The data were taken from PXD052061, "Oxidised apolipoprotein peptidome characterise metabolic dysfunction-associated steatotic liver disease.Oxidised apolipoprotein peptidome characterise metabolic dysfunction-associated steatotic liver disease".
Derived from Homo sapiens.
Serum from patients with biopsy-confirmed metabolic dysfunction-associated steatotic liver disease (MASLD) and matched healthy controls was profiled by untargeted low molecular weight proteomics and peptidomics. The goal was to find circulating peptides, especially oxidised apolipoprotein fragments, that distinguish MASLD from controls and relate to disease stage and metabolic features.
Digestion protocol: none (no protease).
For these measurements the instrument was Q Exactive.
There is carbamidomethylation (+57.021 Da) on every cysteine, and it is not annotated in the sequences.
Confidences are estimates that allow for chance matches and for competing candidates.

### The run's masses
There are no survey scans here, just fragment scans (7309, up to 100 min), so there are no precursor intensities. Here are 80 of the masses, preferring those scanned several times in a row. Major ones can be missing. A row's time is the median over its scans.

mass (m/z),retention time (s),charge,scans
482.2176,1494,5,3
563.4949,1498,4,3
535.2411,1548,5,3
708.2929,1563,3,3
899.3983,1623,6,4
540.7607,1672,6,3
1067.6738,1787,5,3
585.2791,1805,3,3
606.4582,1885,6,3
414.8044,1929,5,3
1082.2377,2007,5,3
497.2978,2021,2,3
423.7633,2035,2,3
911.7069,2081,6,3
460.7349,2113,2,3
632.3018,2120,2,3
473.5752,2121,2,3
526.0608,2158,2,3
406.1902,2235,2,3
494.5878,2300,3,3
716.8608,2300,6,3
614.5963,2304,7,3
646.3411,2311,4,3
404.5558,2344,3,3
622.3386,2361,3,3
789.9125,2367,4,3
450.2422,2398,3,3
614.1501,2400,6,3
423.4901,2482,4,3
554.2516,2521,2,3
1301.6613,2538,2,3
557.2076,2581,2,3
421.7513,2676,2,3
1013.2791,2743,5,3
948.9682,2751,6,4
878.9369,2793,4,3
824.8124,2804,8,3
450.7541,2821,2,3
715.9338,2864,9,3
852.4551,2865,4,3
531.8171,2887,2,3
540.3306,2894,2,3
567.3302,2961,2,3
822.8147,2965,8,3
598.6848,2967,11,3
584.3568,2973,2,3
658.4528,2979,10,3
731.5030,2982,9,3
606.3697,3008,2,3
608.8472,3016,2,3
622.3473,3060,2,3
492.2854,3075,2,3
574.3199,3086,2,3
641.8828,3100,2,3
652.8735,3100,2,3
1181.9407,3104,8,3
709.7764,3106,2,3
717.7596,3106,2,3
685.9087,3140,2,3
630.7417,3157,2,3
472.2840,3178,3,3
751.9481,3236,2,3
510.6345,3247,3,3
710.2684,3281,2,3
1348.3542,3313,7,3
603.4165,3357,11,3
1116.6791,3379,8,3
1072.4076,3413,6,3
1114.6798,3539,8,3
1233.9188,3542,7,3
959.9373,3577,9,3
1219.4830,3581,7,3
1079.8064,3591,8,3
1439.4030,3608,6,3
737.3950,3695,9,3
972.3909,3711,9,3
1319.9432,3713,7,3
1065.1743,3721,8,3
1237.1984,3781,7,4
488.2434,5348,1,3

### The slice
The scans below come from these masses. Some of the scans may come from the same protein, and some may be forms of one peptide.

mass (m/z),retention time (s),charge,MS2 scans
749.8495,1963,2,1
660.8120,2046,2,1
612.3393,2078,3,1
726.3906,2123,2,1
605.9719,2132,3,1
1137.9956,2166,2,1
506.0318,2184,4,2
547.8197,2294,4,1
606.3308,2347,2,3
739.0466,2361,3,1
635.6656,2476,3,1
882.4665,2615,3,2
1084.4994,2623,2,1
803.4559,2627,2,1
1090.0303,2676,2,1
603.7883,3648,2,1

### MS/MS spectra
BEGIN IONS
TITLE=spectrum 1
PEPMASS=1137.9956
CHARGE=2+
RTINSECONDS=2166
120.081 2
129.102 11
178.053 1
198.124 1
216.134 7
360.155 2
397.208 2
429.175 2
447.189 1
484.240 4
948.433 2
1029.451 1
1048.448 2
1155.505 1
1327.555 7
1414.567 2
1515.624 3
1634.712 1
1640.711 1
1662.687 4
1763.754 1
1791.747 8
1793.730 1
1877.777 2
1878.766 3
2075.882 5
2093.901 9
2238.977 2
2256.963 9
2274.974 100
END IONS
Ions assigned: 397.208 y3; 484.240 y4; 948.433 y8; 1640.711 y14; 360.155 b3; 447.189 b4; 1155.505 b10; 1327.555 b12; 1414.567 b13; 1515.624 b14; 1662.687 b15; 1791.747 b16; 1878.766 b17; 2093.901 b19; 429.175 b4-H2O; 2075.882 b19-H2O; 1634.712 a15; 1763.754 a16; 2274.974 precursor; 120.081 imm(F)
Assignment: (pyro)-QFTSSTSYNRGDSTFESKSY
Confidence: near certain, 99%
Alternative assignments: -

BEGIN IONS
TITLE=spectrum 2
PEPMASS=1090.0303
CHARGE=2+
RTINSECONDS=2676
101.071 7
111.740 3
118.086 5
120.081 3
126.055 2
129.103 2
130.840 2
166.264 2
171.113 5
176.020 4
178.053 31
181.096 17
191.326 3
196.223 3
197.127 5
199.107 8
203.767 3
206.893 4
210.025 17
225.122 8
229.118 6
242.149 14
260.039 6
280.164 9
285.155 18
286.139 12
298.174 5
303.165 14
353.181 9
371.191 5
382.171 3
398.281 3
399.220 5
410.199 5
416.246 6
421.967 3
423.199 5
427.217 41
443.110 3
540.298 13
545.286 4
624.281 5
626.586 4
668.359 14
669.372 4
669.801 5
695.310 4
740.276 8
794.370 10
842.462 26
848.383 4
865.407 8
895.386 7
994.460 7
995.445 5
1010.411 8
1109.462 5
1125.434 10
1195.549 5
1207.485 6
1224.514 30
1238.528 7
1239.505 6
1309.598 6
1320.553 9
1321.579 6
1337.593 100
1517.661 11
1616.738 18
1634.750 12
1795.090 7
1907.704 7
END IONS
Ions assigned: 118.086 y1; 303.165 y3; 416.246 y4; 545.286 y5; 842.462 y8; 197.127 b2; 794.370 b8; 865.407 b9; 994.460 b10; 1224.514 b12; 1337.593 b13; 1634.750 b16; 285.155 y3-H2O; 286.139 y3-NH3; 399.220 y4-NH3; 848.383 b9-NH3; 1207.485 b12-NH3; 1320.553 b13-NH3; 1517.661 b15-H2O; 1616.738 b16-H2O; 1309.598 a13; 171.113 PT-CO internal; 181.096 PT-H2O internal; 199.107 PT internal; 229.118 DL internal; 242.149 LQ internal; 280.164 PTV-H2O internal; 298.174 PTV internal; 353.181 ELQ-H2O internal; 371.191 ELQ internal; 423.199 PPNN internal; 427.217 DLPT internal; 540.298 PTVEL internal; 668.359 PTVELQ internal; 101.071 imm(Q)
Assignment: VPPNNSNAAEDDLPTVELQGV
Confidence: near certain, 99%
Alternative assignments: -

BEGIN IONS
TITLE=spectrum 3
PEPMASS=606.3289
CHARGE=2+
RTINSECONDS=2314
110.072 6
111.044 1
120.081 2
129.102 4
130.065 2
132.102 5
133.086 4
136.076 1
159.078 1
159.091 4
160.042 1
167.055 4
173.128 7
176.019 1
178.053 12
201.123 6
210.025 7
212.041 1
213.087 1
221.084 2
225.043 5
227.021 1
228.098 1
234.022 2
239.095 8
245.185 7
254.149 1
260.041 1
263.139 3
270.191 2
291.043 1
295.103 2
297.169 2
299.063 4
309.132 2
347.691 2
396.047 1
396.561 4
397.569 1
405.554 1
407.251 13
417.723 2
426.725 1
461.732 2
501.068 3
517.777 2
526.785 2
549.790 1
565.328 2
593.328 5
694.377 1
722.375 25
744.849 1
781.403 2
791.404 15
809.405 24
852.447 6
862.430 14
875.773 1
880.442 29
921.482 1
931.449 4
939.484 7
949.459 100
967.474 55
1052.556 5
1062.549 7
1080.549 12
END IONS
Ions assigned: 132.102 y1; 245.185 y2; 270.191 b2; 407.251 b3; 593.328 b4; 722.375 b5; 809.405 b6; 880.442 b7; 967.474 b8; 1080.549 b9; 862.430 b7-H2O; 949.459 b8-H2O; 1062.549 b9-H2O; 694.377 a5; 852.447 a7; 939.484 a8; 1052.556 a9; 159.078 SA internal; 173.128 SL-CO internal; 201.123 SL internal; 110.072 imm(H); 159.091 imm(W)
Assignment: RIHWESASLL
Confidence: near certain, 98%
Alternative assignments: -

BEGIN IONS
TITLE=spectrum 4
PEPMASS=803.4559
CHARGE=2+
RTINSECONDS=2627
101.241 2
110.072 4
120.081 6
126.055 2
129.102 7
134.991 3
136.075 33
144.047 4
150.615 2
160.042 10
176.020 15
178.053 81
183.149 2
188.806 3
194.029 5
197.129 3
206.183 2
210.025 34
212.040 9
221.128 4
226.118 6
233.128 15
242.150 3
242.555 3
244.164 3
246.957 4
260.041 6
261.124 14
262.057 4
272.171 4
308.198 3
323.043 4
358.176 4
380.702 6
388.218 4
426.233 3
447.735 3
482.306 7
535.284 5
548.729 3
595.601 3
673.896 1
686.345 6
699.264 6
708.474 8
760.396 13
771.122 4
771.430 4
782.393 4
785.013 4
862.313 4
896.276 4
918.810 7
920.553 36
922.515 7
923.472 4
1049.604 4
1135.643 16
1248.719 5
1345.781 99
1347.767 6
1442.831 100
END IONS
Ions assigned: 272.171 y2; 482.306 y4; 708.474 y6; 920.553 y8; 1135.643 y10; 1248.719 y11; 1345.781 y12; 1442.831 y13; 261.124 b2; 358.176 b3; 686.345 b6; 233.128 a2; 226.118 QP internal; 308.198 PPL internal; 426.233 PLSQ internal; 136.075 imm(Y)
Assignment: YPPLSQPDLLPIPR
Confidence: near certain, 99%
Alternative assignments: -

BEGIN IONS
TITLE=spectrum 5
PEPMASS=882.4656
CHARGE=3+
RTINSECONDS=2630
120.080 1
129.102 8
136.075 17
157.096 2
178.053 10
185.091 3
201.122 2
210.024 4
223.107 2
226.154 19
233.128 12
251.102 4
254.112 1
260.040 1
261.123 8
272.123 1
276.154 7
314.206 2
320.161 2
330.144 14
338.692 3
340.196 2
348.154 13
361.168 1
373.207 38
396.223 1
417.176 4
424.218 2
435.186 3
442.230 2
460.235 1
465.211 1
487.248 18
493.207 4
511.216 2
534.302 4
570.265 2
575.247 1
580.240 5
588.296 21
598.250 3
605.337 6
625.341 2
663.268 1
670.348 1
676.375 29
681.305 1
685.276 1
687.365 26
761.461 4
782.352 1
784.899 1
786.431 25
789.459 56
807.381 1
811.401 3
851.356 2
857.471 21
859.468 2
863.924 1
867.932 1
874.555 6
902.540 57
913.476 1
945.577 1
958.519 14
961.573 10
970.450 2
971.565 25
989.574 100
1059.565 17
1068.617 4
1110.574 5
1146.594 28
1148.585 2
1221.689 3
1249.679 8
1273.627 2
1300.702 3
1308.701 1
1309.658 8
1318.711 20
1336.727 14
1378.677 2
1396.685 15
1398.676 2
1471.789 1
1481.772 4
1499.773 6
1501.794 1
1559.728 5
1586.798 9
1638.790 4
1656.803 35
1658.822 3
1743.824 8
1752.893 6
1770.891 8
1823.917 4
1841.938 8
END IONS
Ions assigned: 276.154 y2; 373.207 y3; 487.248 y4; 588.296 y5; 687.365 y6; 786.431 y7; 857.471 y8; 958.519 y9; 1059.565 y10; 1146.594 y11; 1309.658 y12; 1396.685 y13; 1656.803 y15; 1743.824 y16; 534.302 b4; 605.337 b5; 676.375 b6; 338.692 b6²⁺; 789.459 b7; 902.540 b8; 989.574 b9; 1249.679 b11; 625.341 b11²⁺; 1336.727 b12; 1499.773 b13; 1586.798 b14; 1378.677 y13-H2O; 1638.790 y15-H2O; 971.565 b9-H2O; 1068.617 b10-H2O; 1318.711 b12-H2O; 1481.772 b13-H2O; 784.899 b14-H2O²⁺; 1770.891 b16-H2O; 1841.938 b17-H2O; 761.461 a7; 961.573 a9; 1221.689 a11; 1471.789 a13; 157.096 SP-CO internal; 185.091 SP internal; 201.122 LS internal; 223.107 YS-CO internal; 226.154 PK internal; 233.128 PY-CO internal; 251.102 YS internal; 261.123 PY internal; 314.206 LLS internal; 330.144 SPY-H2O internal; 340.196 NPK internal; 348.154 SPY internal; 361.168 STTA internal; 435.186 SPYS internal; 511.216 PYSY internal; 598.250 PYSYS internal; 136.075 imm(Y)
Assignment: RYTIAALLSPYSYSTTAVVTNPKE
Confidence: near certain, 99%
Alternative assignments: -

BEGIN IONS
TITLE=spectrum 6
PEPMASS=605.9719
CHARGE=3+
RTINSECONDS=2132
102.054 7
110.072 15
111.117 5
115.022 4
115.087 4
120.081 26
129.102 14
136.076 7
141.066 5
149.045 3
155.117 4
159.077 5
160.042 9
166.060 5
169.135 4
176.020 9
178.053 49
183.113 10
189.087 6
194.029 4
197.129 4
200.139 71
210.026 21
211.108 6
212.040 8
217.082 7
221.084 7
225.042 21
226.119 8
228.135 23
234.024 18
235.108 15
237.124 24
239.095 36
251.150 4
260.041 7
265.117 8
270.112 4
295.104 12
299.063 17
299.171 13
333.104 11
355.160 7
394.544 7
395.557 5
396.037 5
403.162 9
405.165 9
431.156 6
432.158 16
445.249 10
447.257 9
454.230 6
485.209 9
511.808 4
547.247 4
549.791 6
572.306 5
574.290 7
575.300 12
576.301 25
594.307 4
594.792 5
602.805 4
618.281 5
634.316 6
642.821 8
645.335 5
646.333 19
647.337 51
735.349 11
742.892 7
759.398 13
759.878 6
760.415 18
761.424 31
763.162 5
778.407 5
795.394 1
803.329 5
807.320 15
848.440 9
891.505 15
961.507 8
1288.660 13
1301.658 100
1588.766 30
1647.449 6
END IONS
Ions assigned: 485.209 y5; 735.349 y7; 848.440 y8; 602.805 y11²⁺; 1301.658 y12; 1588.766 y15; 228.135 b2; 299.171 b3; 642.821 y12-NH3²⁺; 211.108 b2-NH3; 200.139 a2; 355.160 EPQ internal; 454.230 PQEV internal; 102.054 imm(E); 110.072 imm(H)
Assignment: NLASEPQEVLHIGSAHN
Confidence: very likely, 90%
Alternative assignments: -

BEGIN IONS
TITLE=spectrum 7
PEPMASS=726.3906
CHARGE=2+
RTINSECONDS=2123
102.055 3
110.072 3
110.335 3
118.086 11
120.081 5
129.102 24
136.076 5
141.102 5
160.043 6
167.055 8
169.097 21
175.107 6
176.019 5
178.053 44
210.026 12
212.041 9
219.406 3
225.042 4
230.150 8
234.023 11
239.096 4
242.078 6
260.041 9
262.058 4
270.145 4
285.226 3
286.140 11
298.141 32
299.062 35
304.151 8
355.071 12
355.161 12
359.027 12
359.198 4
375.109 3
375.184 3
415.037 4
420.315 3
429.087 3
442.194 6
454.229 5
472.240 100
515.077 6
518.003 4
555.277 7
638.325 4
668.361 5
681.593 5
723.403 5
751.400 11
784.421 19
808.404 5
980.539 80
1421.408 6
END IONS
Ions assigned: 118.086 y1; 175.107 y2; 304.151 y3; 375.184 y4; 472.240 y5; 668.361 y7; 230.150 b2; 784.421 b8; 980.539 b10; 286.140 y3-H2O; 454.229 y5-H2O; 141.102 PA-CO internal; 169.097 PA internal; 298.141 PAE internal; 355.161 PAEG internal; 442.194 PAASD internal; 555.277 PAASDL internal; 102.055 imm(E)
Assignment: TKPAASDLPVPAEGV
Confidence: near certain, 99%
Alternative assignments: -

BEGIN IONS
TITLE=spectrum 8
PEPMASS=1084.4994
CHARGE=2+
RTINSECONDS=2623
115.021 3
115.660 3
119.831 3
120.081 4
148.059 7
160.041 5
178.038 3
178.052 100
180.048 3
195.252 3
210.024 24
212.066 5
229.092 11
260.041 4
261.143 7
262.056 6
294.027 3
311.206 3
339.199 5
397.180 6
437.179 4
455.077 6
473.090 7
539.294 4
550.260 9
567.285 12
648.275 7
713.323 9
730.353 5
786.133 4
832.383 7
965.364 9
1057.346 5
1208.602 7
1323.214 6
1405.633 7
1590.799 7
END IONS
Ions assigned: 148.059 y1; 261.143 y2; 229.092 b2; 397.180 b4; 567.285 b6; 730.353 b7; 212.066 b2-NH3; 437.179 b5-NH3; 550.260 b6-NH3; 713.323 b7-NH3; 539.294 a6; 339.199 PAGL internal; 120.081 imm(F)
Assignment: NNPAGLYSSENISNFNNALE
Confidence: very likely, 90%
Alternative assignments: -

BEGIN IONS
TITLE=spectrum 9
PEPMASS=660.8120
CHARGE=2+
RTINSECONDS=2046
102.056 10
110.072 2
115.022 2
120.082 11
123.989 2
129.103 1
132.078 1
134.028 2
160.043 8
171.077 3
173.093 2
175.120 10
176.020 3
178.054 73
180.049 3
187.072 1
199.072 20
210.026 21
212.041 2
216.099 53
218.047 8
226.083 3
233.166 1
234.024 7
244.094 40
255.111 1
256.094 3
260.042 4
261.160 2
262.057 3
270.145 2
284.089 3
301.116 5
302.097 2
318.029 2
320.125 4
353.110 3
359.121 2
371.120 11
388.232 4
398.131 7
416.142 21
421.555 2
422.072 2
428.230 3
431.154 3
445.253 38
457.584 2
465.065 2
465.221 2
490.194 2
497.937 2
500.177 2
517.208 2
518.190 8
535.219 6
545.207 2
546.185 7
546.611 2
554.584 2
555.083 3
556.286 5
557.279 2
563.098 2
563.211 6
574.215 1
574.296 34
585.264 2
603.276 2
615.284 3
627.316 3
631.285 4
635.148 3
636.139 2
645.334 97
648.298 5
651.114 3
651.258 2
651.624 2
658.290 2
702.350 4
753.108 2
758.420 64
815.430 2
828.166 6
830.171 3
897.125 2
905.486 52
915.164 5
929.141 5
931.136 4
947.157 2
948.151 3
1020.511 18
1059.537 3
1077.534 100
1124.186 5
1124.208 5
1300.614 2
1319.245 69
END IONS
Ions assigned: 388.232 y4; 445.253 y5; 574.296 y6; 702.350 y8; 1077.534 y11; 187.072 b2; 244.094 b3; 359.121 b4; 428.230 y5-NH3; 556.286 y6-H2O; 226.083 b3-H2O; 216.099 a3; 284.089 EGD-H2O internal; 301.116 GEGG internal; 302.097 EGD internal; 320.125 GDF internal; 102.056 imm(E); 120.082 imm(F)
Assignment: GEGDFLAGEGGVRG
Confidence: toss-up, 60%
Alternative assignments: GEGDFLAEGGGVRG [long shot, 10%]

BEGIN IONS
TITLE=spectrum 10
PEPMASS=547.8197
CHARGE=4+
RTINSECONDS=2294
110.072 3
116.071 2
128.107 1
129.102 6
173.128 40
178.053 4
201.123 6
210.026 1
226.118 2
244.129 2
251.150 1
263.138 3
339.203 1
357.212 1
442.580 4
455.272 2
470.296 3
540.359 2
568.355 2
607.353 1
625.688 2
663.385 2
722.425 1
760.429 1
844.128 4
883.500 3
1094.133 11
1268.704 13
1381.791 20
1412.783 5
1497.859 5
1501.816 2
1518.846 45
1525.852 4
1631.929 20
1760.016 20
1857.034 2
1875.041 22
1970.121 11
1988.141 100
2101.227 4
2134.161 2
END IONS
Ions assigned: 883.500 y8; 1268.704 y11; 1381.791 y12; 1518.846 y13; 1631.929 y14; 1760.016 y15; 1875.041 y16; 625.688 y16³⁺; 1988.141 y17; 663.385 y17³⁺; 2101.227 y18; 201.123 b2; 1501.816 y13-NH3; 1857.034 y16-H2O; 1970.121 y17-H2O; 173.128 a2; 244.129 DK internal; 251.150 LH internal; 357.212 LDK internal; 470.296 ILDK internal; 110.072 imm(H)
Assignment: SILDKLHLTQRPTLNRPVS
Confidence: near certain, 99%
Alternative assignments: -

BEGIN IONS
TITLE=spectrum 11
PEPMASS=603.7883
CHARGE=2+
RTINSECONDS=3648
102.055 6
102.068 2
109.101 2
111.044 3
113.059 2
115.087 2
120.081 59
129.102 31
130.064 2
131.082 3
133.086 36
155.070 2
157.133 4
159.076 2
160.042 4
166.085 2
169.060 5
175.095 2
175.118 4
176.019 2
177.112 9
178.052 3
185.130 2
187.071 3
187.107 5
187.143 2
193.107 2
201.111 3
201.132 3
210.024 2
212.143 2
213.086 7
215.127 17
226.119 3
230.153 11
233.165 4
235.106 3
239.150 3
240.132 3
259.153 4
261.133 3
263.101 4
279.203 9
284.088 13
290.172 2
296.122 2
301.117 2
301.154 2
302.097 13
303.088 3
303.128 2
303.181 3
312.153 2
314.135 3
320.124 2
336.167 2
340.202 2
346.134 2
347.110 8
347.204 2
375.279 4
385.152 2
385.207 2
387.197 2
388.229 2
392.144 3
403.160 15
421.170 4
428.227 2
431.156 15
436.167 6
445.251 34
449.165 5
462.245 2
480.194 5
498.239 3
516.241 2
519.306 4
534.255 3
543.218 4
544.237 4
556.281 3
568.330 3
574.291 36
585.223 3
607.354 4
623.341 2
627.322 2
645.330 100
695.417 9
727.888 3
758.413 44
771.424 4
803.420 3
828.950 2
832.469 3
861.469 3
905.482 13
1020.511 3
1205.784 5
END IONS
Ions assigned: 175.118 y1; 388.229 y4; 445.251 y5; 574.291 y6; 645.330 y7; 758.413 y8; 905.482 y9; 1020.511 y10; 187.071 b2; 302.097 b3; 449.165 b4; 428.227 y5-NH3; 556.281 y6-H2O; 627.322 y7-H2O; 169.060 b2-H2O; 284.088 b3-H2O; 431.156 b4-H2O; 544.237 b5-H2O; 102.055 a1; 159.076 a2; 421.170 a4; 157.133 LA-CO internal; 185.130 LA internal; 235.106 DF-CO internal; 263.101 DF internal; 320.124 GDF internal; 120.081 imm(F)
Assignment: EGDFLAEGGGVR
Confidence: very likely, 90%
Alternative assignments: -

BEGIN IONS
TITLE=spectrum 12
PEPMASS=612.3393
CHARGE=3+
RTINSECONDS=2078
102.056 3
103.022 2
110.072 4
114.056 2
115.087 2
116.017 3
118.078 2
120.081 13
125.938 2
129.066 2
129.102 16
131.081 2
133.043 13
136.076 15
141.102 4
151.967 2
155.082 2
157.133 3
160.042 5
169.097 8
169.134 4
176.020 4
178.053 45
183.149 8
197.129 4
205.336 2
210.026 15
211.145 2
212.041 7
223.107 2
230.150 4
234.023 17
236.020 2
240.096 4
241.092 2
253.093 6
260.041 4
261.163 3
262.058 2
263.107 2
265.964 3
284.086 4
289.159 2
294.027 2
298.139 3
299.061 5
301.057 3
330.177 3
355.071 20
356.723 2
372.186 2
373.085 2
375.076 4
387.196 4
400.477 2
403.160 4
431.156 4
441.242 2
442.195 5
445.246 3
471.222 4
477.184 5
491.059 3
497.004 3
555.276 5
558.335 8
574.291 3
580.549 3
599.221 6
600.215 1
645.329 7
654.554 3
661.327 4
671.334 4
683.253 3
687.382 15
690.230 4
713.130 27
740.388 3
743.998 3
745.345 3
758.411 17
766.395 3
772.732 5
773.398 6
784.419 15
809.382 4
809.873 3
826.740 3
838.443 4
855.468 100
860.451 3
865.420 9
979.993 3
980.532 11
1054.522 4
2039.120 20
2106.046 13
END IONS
Compared with scan 7, the neutral mass is about 383.23 Da heavier. Shared peaks include scan 7's b2, b8 and b10. Shifted by that mass: that scan's y2 to 558.335 (y5 here), y3 to 687.382 (y6 here), y4 to 758.411 (y7 here), y5 to 855.468 (y8 here).
Ions assigned: 558.335 y5; 687.382 y6; 758.411 y7; 855.468 y8; 230.150 b2; 671.334 b7; 784.419 b8; 441.242 b9²⁺; 980.532 b10; 838.443 y8-NH3; 298.139 PAE internal; 442.195 PAASD internal; 555.276 PAASDL internal; 102.056 imm(E)
Assignment: TKPAASDLPVPAEGVRNI
Confidence: very likely, 90%
Alternative assignments: -

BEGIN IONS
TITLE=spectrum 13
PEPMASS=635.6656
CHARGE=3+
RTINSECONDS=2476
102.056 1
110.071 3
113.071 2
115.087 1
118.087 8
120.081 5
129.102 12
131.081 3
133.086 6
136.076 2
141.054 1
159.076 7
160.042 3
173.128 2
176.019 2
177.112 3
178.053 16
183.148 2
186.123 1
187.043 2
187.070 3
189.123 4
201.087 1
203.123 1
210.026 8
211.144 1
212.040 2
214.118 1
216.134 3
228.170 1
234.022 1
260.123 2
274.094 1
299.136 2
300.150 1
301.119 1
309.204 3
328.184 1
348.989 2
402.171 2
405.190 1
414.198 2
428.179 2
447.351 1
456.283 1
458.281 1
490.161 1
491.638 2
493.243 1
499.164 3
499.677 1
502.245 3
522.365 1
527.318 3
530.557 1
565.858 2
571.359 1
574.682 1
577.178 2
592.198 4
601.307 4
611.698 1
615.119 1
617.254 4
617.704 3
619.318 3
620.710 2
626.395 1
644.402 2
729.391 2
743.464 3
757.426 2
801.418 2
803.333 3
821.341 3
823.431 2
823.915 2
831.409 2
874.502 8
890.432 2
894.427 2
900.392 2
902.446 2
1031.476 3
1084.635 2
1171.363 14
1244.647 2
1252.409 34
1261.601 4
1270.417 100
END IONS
Ions assigned: 118.087 y1; 189.123 y2; 644.402 y6; 743.464 y7; 874.502 y8; 1084.635 y10; 823.431 y15²⁺; 159.076 b2; 260.123 b3; 821.341 b8; 1031.476 b10; 1261.601 b12; 801.418 b15²⁺; 299.136 b4-H2O; 428.179 b5-H2O; 803.333 b8-H2O; 402.171 b8-H2O²⁺; 900.392 b9-H2O; 131.081 a2; 102.056 imm(E)
Assignment: TGTGESKCPLMVKVLDAV
Confidence: near certain, 99%
Alternative assignments: -

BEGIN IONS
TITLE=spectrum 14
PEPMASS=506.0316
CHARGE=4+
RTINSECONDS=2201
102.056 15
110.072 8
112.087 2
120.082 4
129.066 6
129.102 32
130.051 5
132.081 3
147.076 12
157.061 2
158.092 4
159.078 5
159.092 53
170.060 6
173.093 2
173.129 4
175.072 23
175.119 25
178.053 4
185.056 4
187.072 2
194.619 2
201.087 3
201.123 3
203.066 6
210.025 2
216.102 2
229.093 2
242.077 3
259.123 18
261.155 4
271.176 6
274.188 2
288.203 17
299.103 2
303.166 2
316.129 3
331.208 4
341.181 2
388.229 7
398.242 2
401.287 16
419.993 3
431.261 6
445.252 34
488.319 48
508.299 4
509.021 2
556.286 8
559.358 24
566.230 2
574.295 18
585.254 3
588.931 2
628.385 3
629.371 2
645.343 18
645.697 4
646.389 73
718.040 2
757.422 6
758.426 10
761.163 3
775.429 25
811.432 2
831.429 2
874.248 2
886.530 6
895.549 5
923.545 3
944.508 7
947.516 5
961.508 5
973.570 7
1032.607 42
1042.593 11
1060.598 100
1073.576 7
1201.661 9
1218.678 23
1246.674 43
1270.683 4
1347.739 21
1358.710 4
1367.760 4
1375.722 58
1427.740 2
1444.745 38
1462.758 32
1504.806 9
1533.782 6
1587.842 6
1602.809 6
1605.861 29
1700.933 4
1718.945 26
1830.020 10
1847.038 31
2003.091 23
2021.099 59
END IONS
Ions assigned: 175.119 y1; 288.203 y2; 401.287 y3; 488.319 y4; 559.358 y5; 646.389 y6; 775.429 y7; 961.508 y8; 1367.760 y11; 1504.806 y12; 1605.861 y13; 1718.945 y14; 1847.038 y15; 175.072 b2; 303.166 b3; 923.545 b8; 1060.598 b9; 1246.674 b10; 1375.722 b11; 1462.758 b12; 1533.782 b13; 158.092 y1-NH3; 271.176 y2-NH3; 628.385 y6-H2O; 757.422 y7-H2O; 1587.842 y13-H2O; 1700.933 y14-H2O; 1830.020 y15-NH3; 157.061 b2-H2O; 398.242 b4-H2O; 1042.593 b9-H2O; 1358.710 b11-NH3; 1444.745 b12-H2O; 1602.809 b14-H2O; 147.076 a2; 895.549 a8; 1032.607 a9; 1218.678 a10; 2021.099 precursor; 159.078 SA internal; 173.129 SL-CO internal; 201.123 SL internal; 316.129 WE internal; 508.299 ITHR internal; 102.056 imm(E); 110.072 imm(H); 112.087 imm(R-NH3); 159.092 imm(W)
Assignment: SSKITHRIHWESASLLR
Confidence: near certain, 99%
Alternative assignments: -

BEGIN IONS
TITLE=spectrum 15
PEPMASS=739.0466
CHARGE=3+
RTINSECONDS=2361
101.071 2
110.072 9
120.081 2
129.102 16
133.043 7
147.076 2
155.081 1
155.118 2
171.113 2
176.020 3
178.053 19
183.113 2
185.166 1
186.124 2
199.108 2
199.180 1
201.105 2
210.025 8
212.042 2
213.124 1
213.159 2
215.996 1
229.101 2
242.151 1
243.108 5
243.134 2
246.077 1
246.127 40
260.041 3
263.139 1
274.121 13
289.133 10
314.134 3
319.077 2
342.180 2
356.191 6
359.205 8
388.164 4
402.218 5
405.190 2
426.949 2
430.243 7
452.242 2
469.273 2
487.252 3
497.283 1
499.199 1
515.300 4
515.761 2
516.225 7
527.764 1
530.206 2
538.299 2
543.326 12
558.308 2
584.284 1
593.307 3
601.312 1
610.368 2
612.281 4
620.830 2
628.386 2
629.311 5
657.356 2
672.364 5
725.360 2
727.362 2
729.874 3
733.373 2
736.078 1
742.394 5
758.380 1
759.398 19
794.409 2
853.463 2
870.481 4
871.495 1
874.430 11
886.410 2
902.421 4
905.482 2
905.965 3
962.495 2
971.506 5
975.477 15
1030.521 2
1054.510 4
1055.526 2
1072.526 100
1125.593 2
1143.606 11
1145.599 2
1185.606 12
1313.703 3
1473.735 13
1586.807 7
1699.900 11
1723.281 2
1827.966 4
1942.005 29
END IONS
Ions assigned: 359.205 y3; 430.243 y4; 543.326 y5; 672.364 y6; 759.398 y7; 874.430 y8; 975.477 y9; 1072.526 y10; 1185.606 y11; 593.307 y11²⁺; 1313.703 y12; 657.356 y12²⁺; 1473.735 y13; 1586.807 y14; 1699.900 y15; 1827.966 y16; 1942.005 y17; 971.506 y17²⁺; 274.121 b2; 388.164 b3; 516.225 b4; 629.311 b5; 742.394 b6; 902.421 b7; 1030.521 b8; 515.761 b8²⁺; 1143.606 b9; 620.830 b10²⁺; 1055.526 b18²⁺; 342.180 y3-NH3; 1054.510 y10-H2O; 527.764 y10-H2O²⁺; 905.482 y16-H2O²⁺; 905.965 y16-NH3²⁺; 962.495 y17-H2O²⁺; 499.199 b4-NH3; 612.281 b5-NH3; 725.360 b6-NH3; 1125.593 b9-H2O; 133.043 a1; 246.127 a2; 601.312 a5; 733.373 precursor-NH3³⁺; 171.113 PT-CO internal; 199.108 PT internal; 242.151 QL internal; 243.108 NQ internal; 243.134 EL internal; 289.133 CK internal; 314.134 PTD internal; 356.191 INQ internal; 402.218 LCK internal; 469.273 INQL internal; 515.300 LLCK internal; 530.206 PTDSE internal; 101.071 imm(Q)
Assignment: CINQLLCKLPTDSELAPRS
Confidence: near certain, 99%
Alternative assignments: -

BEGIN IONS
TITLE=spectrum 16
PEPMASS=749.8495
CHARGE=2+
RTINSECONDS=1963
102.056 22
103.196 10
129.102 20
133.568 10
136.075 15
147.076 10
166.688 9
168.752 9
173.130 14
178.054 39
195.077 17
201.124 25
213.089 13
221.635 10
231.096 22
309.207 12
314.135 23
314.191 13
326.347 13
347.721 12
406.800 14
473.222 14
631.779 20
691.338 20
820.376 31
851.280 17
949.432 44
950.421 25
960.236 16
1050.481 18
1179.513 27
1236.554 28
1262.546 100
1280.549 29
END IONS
Ions assigned: 691.338 b5; 820.376 b6; 949.432 b7; 1050.481 b8; 1179.513 b9; 1280.549 b10; 201.124 y2-H2O; 1262.546 b10-H2O; 631.779 b10-H2O²⁺; 102.056 a1; 231.096 ET internal; 473.222 IEET internal; 136.075 imm(Y)
Assignment: ERYEIEETETVT
Confidence: near certain, 99%
Alternative assignments: -

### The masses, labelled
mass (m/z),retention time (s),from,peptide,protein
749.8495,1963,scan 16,ERYEIEETETVT,CALD1
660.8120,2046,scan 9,GEGDFLAGEGGVRG (uncertain),-
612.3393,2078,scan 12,TKPAASDLPVPAEGVRNI,CALD1
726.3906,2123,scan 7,TKPAASDLPVPAEGV,CALD1
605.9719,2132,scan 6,NLASEPQEVLHIGSAHN,PDLIM1
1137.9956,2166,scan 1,(pyro)-QFTSSTSYNRGDSTFESKSY,FGA
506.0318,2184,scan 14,SSKITHRIHWESASLLR,C3
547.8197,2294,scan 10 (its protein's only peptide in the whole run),SILDKLHLTQRPTLNRPVS,INHBC (rests on one peptide)
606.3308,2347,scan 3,RIHWESASLL,C3
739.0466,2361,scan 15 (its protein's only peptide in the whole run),CINQLLCKLPTDSELAPRS,SELENOP (rests on one peptide)
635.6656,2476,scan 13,TGTGESKCPLMVKVLDAV,TTR
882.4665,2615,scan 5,RYTIAALLSPYSYSTTAVVTNPKE,TTR
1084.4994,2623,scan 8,NNPAGLYSSENISNFNNALE,PDLIM1
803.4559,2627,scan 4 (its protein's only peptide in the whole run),YPPLSQPDLLPIPR,LAT (rests on one peptide)
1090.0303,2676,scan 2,VPPNNSNAAEDDLPTVELQGV,F13A1
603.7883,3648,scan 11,EGDFLAEGGGVR,FGA

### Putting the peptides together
- Scans 1 and 11: 2 peptides of Fibrinogen alpha chain (FGA, P02671). These scans cover residues 24-35 and 582-601 of its 866 residues.
- Scans 3 and 14: 2 peptides of Complement C3 (C3, P01024). These scans cover residues 1304-1320 of its 1663 residues.
- Scans 5 and 13: 2 peptides of Transthyretin (TTR, P02766). These scans cover residues 23-40 and 124-147 of its 147 residues.
- Scans 6 and 8: 2 peptides of PDZ and LIM domain protein 1 (PDLIM1, O00151). These scans cover residues 105-121 and 145-164 of its 329 residues.
- Scans 7, 12 and 16: 3 peptides of Caldesmon (CALD1, Q05682). These scans cover residues 158-169 and 695-712 of its 793 residues.